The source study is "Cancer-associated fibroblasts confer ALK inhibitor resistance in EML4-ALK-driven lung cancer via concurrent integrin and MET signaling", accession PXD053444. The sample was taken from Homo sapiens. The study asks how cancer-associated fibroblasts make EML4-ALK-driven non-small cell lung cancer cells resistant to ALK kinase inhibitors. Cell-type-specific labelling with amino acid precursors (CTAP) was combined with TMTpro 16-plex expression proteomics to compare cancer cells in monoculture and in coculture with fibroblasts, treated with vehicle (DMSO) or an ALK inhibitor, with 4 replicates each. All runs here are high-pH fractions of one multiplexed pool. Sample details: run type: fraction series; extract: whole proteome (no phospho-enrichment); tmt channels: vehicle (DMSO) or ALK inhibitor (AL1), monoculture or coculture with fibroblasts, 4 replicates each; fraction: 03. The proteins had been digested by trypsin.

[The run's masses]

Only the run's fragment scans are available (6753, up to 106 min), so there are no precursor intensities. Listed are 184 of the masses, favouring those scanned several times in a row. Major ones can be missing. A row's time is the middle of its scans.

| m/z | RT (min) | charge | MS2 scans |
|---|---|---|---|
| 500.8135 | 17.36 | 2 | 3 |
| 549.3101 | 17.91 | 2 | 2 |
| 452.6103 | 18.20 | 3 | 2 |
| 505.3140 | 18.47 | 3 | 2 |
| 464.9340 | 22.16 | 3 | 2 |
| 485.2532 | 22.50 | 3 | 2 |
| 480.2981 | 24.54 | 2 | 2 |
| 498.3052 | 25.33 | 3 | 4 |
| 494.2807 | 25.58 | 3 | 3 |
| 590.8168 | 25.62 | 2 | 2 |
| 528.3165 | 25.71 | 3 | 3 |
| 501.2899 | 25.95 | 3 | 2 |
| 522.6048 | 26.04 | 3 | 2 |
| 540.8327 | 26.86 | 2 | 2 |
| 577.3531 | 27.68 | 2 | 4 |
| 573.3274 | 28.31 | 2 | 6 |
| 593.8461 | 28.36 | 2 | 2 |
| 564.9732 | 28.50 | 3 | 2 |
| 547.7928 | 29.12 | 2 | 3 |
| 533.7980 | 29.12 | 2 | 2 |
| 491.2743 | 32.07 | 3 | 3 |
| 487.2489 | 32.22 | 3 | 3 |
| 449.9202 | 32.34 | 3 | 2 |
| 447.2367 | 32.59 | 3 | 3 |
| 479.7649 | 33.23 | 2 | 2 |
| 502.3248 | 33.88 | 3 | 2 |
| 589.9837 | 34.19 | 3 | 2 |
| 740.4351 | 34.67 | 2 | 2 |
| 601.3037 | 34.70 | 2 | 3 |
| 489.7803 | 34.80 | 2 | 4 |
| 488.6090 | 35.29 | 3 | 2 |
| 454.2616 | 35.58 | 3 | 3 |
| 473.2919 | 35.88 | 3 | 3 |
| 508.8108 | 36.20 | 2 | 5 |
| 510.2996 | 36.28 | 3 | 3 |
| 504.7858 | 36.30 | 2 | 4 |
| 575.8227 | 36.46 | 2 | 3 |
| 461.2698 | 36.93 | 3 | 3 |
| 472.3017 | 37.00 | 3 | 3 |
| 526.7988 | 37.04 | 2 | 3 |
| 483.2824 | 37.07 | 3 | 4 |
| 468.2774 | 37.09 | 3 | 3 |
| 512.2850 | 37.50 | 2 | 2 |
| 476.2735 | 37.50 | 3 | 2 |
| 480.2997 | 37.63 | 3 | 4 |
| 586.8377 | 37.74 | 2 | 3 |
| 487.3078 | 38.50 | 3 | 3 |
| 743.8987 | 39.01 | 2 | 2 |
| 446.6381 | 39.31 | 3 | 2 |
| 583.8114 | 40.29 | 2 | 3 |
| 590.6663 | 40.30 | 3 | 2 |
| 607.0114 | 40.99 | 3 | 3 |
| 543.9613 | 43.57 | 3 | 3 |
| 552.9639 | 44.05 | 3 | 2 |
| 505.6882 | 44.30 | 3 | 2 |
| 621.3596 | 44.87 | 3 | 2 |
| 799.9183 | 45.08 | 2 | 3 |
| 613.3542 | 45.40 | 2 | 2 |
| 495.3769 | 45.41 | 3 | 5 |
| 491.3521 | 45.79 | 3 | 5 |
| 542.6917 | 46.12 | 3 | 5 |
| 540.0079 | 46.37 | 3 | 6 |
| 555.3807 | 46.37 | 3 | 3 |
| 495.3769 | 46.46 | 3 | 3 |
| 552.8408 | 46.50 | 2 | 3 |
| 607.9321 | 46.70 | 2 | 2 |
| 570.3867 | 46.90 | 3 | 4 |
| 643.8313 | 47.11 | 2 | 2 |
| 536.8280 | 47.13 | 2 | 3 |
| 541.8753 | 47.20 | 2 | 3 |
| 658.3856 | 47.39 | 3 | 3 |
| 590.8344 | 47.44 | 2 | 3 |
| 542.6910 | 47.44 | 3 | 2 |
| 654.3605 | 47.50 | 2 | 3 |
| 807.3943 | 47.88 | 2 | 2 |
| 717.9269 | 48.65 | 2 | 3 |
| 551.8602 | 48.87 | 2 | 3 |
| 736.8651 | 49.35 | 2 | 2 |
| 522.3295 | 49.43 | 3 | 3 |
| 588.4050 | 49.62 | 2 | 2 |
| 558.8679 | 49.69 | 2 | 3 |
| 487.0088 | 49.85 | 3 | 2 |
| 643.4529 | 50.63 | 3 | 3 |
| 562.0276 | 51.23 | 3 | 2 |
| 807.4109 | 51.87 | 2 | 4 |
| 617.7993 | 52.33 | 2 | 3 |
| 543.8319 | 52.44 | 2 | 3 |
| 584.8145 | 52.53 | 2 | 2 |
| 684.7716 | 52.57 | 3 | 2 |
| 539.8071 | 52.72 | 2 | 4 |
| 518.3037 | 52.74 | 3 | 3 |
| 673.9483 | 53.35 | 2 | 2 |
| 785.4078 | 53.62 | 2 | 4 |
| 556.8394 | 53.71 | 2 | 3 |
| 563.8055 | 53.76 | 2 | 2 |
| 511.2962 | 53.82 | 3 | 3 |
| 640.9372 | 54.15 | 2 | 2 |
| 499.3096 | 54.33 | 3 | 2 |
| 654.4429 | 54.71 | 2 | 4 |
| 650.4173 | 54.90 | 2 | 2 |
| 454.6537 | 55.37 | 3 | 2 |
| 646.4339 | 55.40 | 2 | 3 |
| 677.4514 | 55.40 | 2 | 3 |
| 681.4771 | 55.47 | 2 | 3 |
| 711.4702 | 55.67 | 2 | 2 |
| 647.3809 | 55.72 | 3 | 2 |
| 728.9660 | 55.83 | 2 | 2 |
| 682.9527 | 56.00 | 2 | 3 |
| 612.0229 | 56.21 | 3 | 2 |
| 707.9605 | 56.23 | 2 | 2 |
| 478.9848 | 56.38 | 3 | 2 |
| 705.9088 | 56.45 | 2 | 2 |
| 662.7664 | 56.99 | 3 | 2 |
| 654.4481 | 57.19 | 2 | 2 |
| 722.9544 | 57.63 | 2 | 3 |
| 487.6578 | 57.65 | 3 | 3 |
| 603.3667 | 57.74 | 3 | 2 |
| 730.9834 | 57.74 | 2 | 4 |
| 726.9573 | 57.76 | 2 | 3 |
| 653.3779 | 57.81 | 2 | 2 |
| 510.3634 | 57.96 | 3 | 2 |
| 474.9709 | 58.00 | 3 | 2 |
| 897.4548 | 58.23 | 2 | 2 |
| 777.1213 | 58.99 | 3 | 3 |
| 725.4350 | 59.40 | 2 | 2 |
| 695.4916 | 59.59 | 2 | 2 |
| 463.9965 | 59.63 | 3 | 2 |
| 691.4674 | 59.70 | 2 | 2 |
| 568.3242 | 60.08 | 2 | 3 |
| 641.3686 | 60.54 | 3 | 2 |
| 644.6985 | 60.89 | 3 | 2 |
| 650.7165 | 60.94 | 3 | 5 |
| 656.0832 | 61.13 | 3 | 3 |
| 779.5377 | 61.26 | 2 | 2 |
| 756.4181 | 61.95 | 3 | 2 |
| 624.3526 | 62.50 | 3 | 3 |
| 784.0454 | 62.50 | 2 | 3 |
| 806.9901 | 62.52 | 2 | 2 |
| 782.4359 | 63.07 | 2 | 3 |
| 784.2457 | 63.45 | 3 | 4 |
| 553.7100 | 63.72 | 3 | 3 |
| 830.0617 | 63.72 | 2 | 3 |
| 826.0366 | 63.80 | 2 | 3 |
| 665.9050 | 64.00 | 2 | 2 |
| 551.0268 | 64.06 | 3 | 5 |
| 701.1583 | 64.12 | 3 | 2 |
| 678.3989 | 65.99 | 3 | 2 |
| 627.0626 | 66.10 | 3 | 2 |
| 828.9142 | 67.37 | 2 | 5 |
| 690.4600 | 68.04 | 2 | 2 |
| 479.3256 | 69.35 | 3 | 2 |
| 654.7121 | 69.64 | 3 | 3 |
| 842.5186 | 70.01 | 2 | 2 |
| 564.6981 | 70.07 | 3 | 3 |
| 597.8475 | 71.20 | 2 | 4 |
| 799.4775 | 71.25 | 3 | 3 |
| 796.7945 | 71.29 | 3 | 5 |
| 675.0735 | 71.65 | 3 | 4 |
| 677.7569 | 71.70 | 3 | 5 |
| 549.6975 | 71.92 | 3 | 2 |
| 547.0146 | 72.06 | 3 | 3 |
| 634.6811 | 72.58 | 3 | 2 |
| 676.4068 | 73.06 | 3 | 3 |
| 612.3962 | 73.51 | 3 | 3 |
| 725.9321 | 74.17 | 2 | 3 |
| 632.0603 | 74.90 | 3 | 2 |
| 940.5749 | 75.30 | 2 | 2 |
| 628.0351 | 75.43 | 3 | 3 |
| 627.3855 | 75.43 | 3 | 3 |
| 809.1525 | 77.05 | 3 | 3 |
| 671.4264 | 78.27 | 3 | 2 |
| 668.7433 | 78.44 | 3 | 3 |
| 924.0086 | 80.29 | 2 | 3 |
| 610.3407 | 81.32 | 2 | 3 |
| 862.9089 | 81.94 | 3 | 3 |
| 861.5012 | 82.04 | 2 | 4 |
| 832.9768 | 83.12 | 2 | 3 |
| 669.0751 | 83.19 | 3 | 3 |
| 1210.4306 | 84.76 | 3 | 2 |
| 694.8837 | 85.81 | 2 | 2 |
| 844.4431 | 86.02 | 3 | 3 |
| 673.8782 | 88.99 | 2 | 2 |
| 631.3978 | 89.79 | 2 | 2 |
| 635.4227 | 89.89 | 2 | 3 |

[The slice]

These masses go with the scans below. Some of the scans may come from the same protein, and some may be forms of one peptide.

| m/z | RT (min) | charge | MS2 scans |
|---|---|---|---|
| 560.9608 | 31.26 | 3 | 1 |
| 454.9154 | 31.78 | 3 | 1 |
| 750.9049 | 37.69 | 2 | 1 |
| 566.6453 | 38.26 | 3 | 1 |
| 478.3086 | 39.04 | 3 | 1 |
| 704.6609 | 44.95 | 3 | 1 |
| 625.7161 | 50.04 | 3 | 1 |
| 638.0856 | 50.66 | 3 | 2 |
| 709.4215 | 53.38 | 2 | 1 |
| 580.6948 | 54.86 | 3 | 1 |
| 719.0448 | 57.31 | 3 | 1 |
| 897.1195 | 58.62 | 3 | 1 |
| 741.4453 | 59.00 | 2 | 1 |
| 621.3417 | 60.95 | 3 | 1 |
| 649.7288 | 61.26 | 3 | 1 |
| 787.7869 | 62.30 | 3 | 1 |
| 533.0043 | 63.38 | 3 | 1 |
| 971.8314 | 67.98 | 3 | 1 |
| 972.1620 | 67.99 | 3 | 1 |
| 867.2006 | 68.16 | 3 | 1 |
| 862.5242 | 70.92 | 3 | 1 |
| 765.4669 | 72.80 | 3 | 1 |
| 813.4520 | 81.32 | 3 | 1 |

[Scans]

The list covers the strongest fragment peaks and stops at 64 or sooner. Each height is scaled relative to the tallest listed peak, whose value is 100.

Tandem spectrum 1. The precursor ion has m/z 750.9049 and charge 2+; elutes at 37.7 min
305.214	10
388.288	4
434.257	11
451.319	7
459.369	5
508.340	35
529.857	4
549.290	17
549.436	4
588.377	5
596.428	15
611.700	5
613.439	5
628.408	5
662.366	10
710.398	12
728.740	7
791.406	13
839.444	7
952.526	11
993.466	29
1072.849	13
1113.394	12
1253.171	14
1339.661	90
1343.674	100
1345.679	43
Peptide call: [TMTpro]-EDIESDGK[TMTpro] 0.99
Source protein: Motile sperm domain-containing protein 2 (MOSPD2, Q8NHP6)
Peak identities: y1+ (451.319); y2+ (508.340); y4+ (710.398); y5+ (839.444); y6+ (952.526); b1+ (434.257); b3+ (662.366); b4+ (791.406); b6+ (993.466); tag ion (305.214)

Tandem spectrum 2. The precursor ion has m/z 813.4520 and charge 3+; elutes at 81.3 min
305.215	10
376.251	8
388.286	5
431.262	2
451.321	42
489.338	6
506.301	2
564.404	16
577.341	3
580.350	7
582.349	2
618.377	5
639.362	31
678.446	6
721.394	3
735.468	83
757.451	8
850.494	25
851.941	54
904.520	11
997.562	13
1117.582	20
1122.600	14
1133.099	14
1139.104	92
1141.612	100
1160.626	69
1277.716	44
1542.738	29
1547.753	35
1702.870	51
Peptide call: [TMTpro]-ALERFLQDYFDGNLK[TMTpro] isolated at M+1 0.99
Source protein: Protein disulfide-isomerase A3 (PDIA3, P30101)
Peak identities: y1+ (451.321); y2+ (564.404); y3+ (678.446); y4+ (735.468); y5+ (850.494); y6+ (997.562); y7+ (1160.626); b1+ (376.251); b2+ (489.338); b3+ (618.377); b8+ (1277.716); b8++ (639.362); b11+ (1702.870); b11++ (851.941); b4-NH3+ (757.451); b5-NH3+ (904.520); tag ion (305.215)

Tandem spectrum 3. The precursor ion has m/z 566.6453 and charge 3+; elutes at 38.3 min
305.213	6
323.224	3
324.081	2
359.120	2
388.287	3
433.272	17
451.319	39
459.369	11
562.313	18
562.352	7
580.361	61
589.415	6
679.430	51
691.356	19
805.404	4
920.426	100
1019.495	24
Peptide call: [TMTpro]-QEENDVVEK[TMTpro] 0.99
Source protein: Sorting nexin-8 (SNX8, Q9Y5X2)
Peak identities: y1+ (451.319); y2+ (580.361); y3+ (679.430); b1+ (433.272); b2+ (562.313); b3+ (691.356); b4+ (805.404); b5+ (920.426); b6+ (1019.495); y2-H2O+ (562.352); internal END (359.120); tag ion (305.213)

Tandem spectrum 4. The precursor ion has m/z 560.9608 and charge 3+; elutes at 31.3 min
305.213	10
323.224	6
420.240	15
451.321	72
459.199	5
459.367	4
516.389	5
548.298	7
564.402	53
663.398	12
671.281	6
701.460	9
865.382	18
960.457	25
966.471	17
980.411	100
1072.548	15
Peptide call: [TMTpro]-DQSDDDHLK[TMTpro] 0.99
Source protein: Phospholipid-transporting ATPase ABCA1 (ABCA1, O95477)
Peak identities: y1+ (451.321); y2+ (564.402); y3+ (701.460); b1+ (420.240); b2+ (548.298); b5+ (865.382); b6+ (980.411); tag ion (305.213)

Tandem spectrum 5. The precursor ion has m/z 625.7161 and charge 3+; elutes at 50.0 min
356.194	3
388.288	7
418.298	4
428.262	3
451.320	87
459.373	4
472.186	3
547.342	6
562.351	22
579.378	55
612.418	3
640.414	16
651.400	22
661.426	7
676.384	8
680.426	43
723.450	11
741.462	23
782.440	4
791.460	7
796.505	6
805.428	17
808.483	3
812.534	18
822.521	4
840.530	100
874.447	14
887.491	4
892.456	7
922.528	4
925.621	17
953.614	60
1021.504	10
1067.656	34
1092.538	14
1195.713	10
Peptide call: SIARVLTVINQTQK[TMTpro] 0.99
Source protein: Large ribosomal subunit protein uL29 (RPL35, P42766)
Peak identities: y1+ (451.320); y2+ (579.378); y3+ (680.426); y4+ (808.483); y5+ (922.528); b4+ (428.262); b6+ (640.414); b7+ (741.462); b8+ (840.530); b9+ (953.614); b10+ (1067.656); b11+ (1195.713); y2-NH3+ (562.351); y4-NH3+ (791.460); b7-H2O+ (723.450); b8-H2O+ (822.521); a6+ (612.418); a8+ (812.534); a9+ (925.621); internal INQ (356.194)

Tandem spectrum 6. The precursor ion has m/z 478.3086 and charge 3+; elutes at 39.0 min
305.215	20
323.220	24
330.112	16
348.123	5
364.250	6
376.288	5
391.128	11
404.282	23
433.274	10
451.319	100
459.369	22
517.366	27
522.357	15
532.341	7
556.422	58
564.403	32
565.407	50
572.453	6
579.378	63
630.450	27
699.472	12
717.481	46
Peptide call: [TMTpro]-VLLSHGAK[TMTpro] 0.99
Source protein: 2-5A-dependent ribonuclease (RNASEL, Q05823)
Peak identities: y1+ (451.319); y2+ (522.357); y3+ (579.378); b1+ (404.282); b2+ (517.366); b3+ (630.450); b4+ (717.481); b4-H2O+ (699.472); a1+ (376.288); tag ion (305.215)

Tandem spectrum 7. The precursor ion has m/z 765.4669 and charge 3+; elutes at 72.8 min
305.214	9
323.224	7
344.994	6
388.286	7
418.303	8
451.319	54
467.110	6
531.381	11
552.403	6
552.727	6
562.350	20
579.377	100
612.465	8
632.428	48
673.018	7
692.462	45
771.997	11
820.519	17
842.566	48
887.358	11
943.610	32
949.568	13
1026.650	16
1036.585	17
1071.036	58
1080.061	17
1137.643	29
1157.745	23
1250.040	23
Peptide call: [TMTpro]-LLTPITTLTSEQIQK[TMTpro] 0.99
Source protein: Collagen alpha-3(VI) chain (COL6A3, P12111)
Peak identities: y1+ (451.319); y2+ (579.377); y3+ (692.462); y4+ (820.519); y5+ (949.568); y6+ (1036.585); y7+ (1137.643); b2+ (531.381); b3+ (632.428); b5+ (842.566); b6+ (943.610); b8+ (1157.745); y2-NH3+ (562.350); b7-H2O+ (1026.650); tag ion (305.214)

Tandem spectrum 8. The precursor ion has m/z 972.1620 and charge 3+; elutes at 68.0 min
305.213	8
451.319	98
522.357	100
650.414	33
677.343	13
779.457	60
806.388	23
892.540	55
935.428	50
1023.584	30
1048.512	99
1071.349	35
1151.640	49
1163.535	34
Peptide call: [TMTpro]-DQEEELDEQAGTIQMLEQAK[TMTpro] isolated at M+1 0.99
Source protein: Unconventional myosin-XVIIIa (MYO18A, Q92614)
Peak identities: y1+ (451.319); y2+ (522.357); y3+ (650.414); y4+ (779.457); y5+ (892.540); y6+ (1023.584); y7+ (1151.640); b3+ (677.343); b4+ (806.388); b5+ (935.428); b6+ (1048.512); b7+ (1163.535); tag ion (305.213)

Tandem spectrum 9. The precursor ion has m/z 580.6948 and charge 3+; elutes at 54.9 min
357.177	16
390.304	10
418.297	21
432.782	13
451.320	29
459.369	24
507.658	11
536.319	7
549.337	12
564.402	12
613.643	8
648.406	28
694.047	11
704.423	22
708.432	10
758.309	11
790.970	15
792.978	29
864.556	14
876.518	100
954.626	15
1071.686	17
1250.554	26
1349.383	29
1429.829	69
Peptide call: [TMTpro]-IMVLDSGRLK[TMTpro] 0.99
Source protein: ATP-binding cassette sub-family C member 4 (ABCC4, O15439)
Peak identities: y1+ (451.320); y2+ (564.402); y5+ (864.556); y5++ (432.782); b1+ (418.297); b2+ (549.337); b3+ (648.406); b5+ (876.518); a1+ (390.304)

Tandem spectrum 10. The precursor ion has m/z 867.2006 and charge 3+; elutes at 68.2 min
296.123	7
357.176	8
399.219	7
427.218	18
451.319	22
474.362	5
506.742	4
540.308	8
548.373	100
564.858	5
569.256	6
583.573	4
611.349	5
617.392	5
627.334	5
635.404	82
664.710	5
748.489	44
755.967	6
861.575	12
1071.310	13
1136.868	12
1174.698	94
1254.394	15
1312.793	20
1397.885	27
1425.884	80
Peptide call: [TMTpro]-RINAGLNVIGIPSEIISPK[TMTpro] 0.90
Source protein: Pyruvate dehydrogenase phosphatase regulatory subunit, mitochondrial (PDPR, Q8NCN5)
Peak identities: y1+ (451.319); y2+ (548.373); y3+ (635.404); y4+ (748.489); y5+ (861.575); y8+ (1174.698); b10+ (1312.793); b11+ (1425.884); y3-H2O+ (617.392); a11+ (1397.885); internal IPSE (427.218); internal PSEIIS (627.334)

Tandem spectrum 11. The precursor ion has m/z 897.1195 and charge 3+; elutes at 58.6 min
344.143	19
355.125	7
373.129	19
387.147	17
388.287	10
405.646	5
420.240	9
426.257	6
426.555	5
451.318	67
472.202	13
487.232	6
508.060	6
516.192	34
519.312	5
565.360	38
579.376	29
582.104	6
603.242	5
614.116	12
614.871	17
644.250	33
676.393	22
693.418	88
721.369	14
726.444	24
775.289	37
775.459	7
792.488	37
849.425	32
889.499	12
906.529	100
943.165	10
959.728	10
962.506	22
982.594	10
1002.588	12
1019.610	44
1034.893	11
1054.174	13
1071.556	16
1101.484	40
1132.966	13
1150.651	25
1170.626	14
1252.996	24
Peptide call: [TMTpro]-DVSDQIGNEEQVEDTFQK[TMTpro] 0.99
Source protein: Midasin (MDN1, Q9NU22)
Peak identities: y1+ (451.318); y2+ (579.376); y3+ (726.444); y6+ (1071.556); y7+ (1170.626); b1+ (420.240); b2+ (519.312); b4+ (721.369); b5+ (849.425); b6+ (962.506); internal VED (344.143); internal EEQ (387.147); internal QVED (472.202)

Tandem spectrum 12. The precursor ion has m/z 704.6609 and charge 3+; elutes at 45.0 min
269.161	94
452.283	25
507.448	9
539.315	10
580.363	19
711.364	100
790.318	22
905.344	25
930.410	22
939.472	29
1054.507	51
Peptide call: [TMTpro]-FSGDLDDQTC[Carbamidomethyl]REDLH 0.99
Source protein: Lupus La protein (SSB, P05455)
Peak identities: y2+ (269.161); y7+ (930.410); b1+ (452.283); b2+ (539.315); b4+ (711.364); b6+ (939.472); b7+ (1054.507)

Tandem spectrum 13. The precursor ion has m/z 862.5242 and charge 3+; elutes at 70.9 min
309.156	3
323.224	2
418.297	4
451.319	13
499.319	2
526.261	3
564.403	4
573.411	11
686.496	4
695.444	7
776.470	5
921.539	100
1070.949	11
Peptide call: [TMTpro]-LK[TMTpro]PEYLQALPEMLK[TMTpro] 0.90
Source protein: Glutathione S-transferase Mu 2 (GSTM2, P28161)
Peak identities: y1+ (451.319); y2+ (564.403); y3+ (695.444); y5+ (921.539); b1+ (418.297); b8++ (776.470)

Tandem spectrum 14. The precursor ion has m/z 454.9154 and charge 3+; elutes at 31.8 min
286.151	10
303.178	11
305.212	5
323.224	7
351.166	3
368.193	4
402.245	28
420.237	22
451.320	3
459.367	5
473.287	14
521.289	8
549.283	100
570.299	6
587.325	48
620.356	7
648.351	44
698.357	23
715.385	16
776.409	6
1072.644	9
Peptide call: [TMTpro]-DEVQNAVQR 0.99
Source protein: Collagen alpha-3(VI) chain (COL6A3, P12111)
Peak identities: y2+ (303.178); y3+ (402.245); y4+ (473.287); y5+ (587.325); y6+ (715.385); b1+ (420.237); b2+ (549.283); b3+ (648.351); b4+ (776.409); y2-NH3+ (286.151); y5-NH3+ (570.299); y6-NH3+ (698.357); a2+ (521.289); a3+ (620.356); tag ion (305.212)

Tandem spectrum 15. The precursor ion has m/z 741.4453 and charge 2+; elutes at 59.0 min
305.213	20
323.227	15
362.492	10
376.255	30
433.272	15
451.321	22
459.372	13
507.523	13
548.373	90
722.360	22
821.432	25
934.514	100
Peptide call: [TMTpro]-AWC[Carbamidomethyl]VIPK[TMTpro] 0.98
Source protein: FYVE, RhoGEF and PH domain-containing protein 4 (FGD4, Q96M96)
Peak identities: y1+ (451.321); y2+ (548.373); b1+ (376.255); b3+ (722.360); b4+ (821.432); b5+ (934.514); tag ion (305.213)

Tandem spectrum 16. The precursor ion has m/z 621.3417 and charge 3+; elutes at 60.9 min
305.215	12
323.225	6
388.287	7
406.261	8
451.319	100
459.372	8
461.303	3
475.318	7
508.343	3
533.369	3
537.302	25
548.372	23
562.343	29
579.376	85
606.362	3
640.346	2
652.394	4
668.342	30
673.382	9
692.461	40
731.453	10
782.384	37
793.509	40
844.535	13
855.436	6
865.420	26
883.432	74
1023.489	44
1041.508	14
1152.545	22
Peptide call: [TMTpro]-TMMNTWTLQK[TMTpro] 0.99
Source protein: Endoplasmic reticulum aminopeptidase 1 (ERAP1, Q9NZ08)
Peak identities: y1+ (451.319); y2+ (579.376); y3+ (692.461); y4+ (793.509); b1+ (406.261); b2+ (537.302); b3+ (668.342); b4+ (782.384); b5+ (883.432); b5-H2O+ (865.420); b7-H2O+ (1152.545); a3+ (640.346); a5+ (855.436); tag ion (305.215)

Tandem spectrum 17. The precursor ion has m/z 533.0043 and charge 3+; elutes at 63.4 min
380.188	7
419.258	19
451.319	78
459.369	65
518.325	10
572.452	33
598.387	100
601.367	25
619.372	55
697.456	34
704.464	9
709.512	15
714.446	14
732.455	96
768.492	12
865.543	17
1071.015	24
Peptide call: [TMTpro]-NVTLPAVFK[TMTpro] 0.99
Source protein: Large ribosomal subunit protein uL4 (RPL4, P36578)
Peak identities: y1+ (451.319); y2+ (598.387); y3+ (697.456); y4+ (768.492); y5+ (865.543); b1+ (419.258); b2+ (518.325); b3+ (619.372); b4+ (732.455); b3-H2O+ (601.367); b4-H2O+ (714.446); a4+ (704.464)

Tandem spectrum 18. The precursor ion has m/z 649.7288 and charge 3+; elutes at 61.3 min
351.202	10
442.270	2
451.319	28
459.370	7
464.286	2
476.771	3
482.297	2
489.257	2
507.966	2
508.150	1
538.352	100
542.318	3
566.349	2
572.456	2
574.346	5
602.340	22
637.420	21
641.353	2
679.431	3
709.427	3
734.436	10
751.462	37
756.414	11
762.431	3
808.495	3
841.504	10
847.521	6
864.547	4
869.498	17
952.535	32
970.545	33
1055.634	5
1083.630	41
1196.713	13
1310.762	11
Peptide call: AFRNIPGITLLNVSK[TMTpro] 0.99
Source protein: Large ribosomal subunit protein uL4 (RPL4, P36578)
Peak identities: y1+ (451.319); y2+ (538.352); y3+ (637.420); y4+ (751.462); y5+ (864.547); b4+ (489.257); b5+ (602.340); b7+ (756.414); b8+ (869.498); b9+ (970.545); b10+ (1083.630); b10++ (542.318); b11+ (1196.713); b12+ (1310.762); y4-NH3+ (734.436); y5-NH3+ (847.521); b9-H2O+ (952.535); b9-H2O++ (476.771); a5+ (574.346); a8+ (841.504); a10+ (1055.634); internal PGITL (482.297)

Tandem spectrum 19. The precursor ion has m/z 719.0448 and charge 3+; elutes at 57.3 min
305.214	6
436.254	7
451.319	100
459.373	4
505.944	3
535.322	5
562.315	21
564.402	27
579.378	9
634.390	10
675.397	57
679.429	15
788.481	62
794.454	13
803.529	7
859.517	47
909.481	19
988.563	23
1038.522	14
Peptide call: [TMTpro]-EQLLAEEEDDDLK[TMTpro] 0.99
Source protein: Leucine-rich repeat and calponin homology domain-containing protein 2 (LRCH2, Q5VUJ6)
Peak identities: y1+ (451.319); y2+ (564.402); y3+ (679.429); y4+ (794.454); y5+ (909.481); y6+ (1038.522); b2+ (562.315); b3+ (675.397); b4+ (788.481); b5+ (859.517); b6+ (988.563); tag ion (305.214)

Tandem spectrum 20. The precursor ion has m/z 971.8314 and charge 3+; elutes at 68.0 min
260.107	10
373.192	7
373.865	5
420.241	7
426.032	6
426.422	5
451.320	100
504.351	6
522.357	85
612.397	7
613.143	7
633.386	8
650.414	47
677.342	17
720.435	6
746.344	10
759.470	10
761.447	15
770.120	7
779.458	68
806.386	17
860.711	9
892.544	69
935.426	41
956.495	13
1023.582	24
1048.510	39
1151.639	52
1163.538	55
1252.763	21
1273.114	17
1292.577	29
Peptide call: [TMTpro]-DQEEELDEQAGTIQMLEQAK[TMTpro] 0.99
Source protein: Unconventional myosin-XVIIIa (MYO18A, Q92614)
Peak identities: y1+ (451.320); y2+ (522.357); y3+ (650.414); y4+ (779.458); y5+ (892.544); y6+ (1023.582); y7+ (1151.639); b1+ (420.241); b3+ (677.342); b4+ (806.386); b5+ (935.426); b6+ (1048.510); b7+ (1163.538); b8+ (1292.577); y3-NH3+ (633.386); y4-H2O+ (761.447); internal QM (260.107); internal IQM (373.192)

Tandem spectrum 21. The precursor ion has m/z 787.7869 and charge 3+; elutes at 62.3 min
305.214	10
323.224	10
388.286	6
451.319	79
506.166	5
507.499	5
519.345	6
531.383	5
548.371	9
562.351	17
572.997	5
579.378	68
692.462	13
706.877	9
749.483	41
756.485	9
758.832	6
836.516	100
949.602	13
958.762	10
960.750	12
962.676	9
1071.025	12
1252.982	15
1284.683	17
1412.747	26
Peptide call: [TMTpro]-MRLESLSYQLSGLQK[TMTpro] 0.99
Source protein: Lamin-B2 (LMNB2, Q03252)
Peak identities: y1+ (451.319); y2+ (579.378); y3+ (692.462); y4+ (749.483); y5+ (836.516); y6+ (949.602); b8+ (1284.683); b9+ (1412.747); b9++ (706.877); y2-NH3+ (562.351); tag ion (305.214)

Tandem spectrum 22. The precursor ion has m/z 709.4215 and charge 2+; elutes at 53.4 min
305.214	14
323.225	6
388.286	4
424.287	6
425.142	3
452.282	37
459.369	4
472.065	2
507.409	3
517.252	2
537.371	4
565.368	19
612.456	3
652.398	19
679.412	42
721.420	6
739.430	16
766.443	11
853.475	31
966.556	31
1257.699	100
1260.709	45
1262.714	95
Peptide call: [TMTpro]-FISSPMK[TMTpro] 0.80
Peak identities: y3+ (679.412); y4+ (766.443); y5+ (853.475); y6+ (966.556); b1+ (452.282); b2+ (565.368); b3+ (652.398); b4+ (739.430); b4-H2O+ (721.420); a1+ (424.287); a2+ (537.371); tag ion (305.214)

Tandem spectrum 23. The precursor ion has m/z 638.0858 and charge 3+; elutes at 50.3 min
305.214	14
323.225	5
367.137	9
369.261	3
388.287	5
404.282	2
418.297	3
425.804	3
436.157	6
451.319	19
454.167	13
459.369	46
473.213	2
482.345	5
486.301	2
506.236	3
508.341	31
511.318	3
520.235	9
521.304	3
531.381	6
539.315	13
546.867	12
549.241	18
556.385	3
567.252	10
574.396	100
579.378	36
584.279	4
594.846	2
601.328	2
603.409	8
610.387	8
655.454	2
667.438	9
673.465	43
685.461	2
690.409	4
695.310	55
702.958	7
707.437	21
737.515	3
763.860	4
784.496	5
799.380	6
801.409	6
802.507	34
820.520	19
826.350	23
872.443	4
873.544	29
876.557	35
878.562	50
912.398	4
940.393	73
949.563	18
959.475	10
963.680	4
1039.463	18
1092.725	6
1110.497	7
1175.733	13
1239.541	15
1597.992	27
Peptide call: [TMTpro]-K[TMTpro]LIELQAGK[TMTpro] 0.99
Source protein: Glucosidase 2 subunit beta (PRKCSH, P14314)
Peak identities: y1+ (451.319); y2+ (508.341); y3+ (579.378); y4+ (707.437); y5+ (820.520); y6+ (949.563); y8+ (1175.733); b1+ (737.515); b1++ (369.261); b2++ (425.804); b3+ (963.680); b3++ (482.345); b4+ (1092.725); b4++ (546.867); b5++ (603.409); b6++ (667.438); b7++ (702.958); y4-NH3+ (690.409); tag ion (305.214)

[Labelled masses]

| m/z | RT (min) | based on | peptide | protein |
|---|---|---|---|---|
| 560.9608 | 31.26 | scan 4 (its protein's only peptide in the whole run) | [TMTpro]-DQSDDDHLK[TMTpro] | ABCA1 (rests on one peptide) |
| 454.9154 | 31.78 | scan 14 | [TMTpro]-DEVQNAVQR | COL6A3 |
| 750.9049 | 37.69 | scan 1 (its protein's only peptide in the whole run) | [TMTpro]-EDIESDGK[TMTpro] | MOSPD2 (rests on one peptide) |
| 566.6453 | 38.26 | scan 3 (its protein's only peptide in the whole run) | [TMTpro]-QEENDVVEK[TMTpro] | SNX8 (rests on one peptide) |
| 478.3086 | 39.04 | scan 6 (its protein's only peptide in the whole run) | [TMTpro]-VLLSHGAK[TMTpro] | RNASEL (rests on one peptide) |
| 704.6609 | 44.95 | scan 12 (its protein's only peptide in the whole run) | [TMTpro]-FSGDLDDQTC[Carbamidomethyl]REDLH | SSB (rests on one peptide) |
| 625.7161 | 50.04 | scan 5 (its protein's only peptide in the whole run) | SIARVLTVINQTQK[TMTpro] | RPL35 (rests on one peptide) |
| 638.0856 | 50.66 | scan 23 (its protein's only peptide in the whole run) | [TMTpro]-K[TMTpro]LIELQAGK[TMTpro] | PRKCSH (rests on one peptide) |
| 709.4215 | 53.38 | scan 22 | [TMTpro]-FISSPMK[TMTpro] (uncertain) | - |
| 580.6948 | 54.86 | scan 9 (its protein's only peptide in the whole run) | [TMTpro]-IMVLDSGRLK[TMTpro] | ABCC4 (rests on one peptide) |
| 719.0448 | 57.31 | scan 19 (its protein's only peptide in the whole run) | [TMTpro]-EQLLAEEEDDDLK[TMTpro] | LRCH2 (rests on one peptide) |
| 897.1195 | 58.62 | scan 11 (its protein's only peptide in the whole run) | [TMTpro]-DVSDQIGNEEQVEDTFQK[TMTpro] | MDN1 (rests on one peptide) |
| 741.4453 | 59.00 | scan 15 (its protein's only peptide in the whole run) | [TMTpro]-AWC[Carbamidomethyl]VIPK[TMTpro] | FGD4 (rests on one peptide) |
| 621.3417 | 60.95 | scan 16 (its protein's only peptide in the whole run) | [TMTpro]-TMMNTWTLQK[TMTpro] | ERAP1 (rests on one peptide) |
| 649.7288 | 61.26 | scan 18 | AFRNIPGITLLNVSK[TMTpro] | RPL4 |
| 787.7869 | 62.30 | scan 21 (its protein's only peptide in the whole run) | [TMTpro]-MRLESLSYQLSGLQK[TMTpro] | LMNB2 (rests on one peptide) |
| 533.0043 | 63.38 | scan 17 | [TMTpro]-NVTLPAVFK[TMTpro] | RPL4 |
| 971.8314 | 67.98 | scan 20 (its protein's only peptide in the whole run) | [TMTpro]-DQEEELDEQAGTIQMLEQAK[TMTpro] | MYO18A (rests on one peptide) |
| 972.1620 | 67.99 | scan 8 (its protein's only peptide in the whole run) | [TMTpro]-DQEEELDEQAGTIQMLEQAK[TMTpro] isolated at M+1 | MYO18A (rests on one peptide) |
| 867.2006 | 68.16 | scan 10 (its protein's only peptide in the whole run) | [TMTpro]-RINAGLNVIGIPSEIISPK[TMTpro] | PDPR (rests on one peptide) |
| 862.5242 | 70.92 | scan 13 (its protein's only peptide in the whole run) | [TMTpro]-LK[TMTpro]PEYLQALPEMLK[TMTpro] | GSTM2 (rests on one peptide) |
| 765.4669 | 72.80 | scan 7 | [TMTpro]-LLTPITTLTSEQIQK[TMTpro] | COL6A3 |
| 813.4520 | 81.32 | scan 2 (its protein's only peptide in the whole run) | [TMTpro]-ALERFLQDYFDGNLK[TMTpro] isolated at M+1 | PDIA3 (rests on one peptide) |

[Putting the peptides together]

- Scans 7 and 14: 2 peptides of Collagen alpha-3(VI) chain (COL6A3, P12111). These scans cover residues 1293-1301 and 1404-1418 of its 3177 residues.
- Scans 17 and 18: 2 peptides of Large ribosomal subunit protein uL4 (RPL4, P36578). These scans cover residues 21-29 and 220-234 of its 427 residues.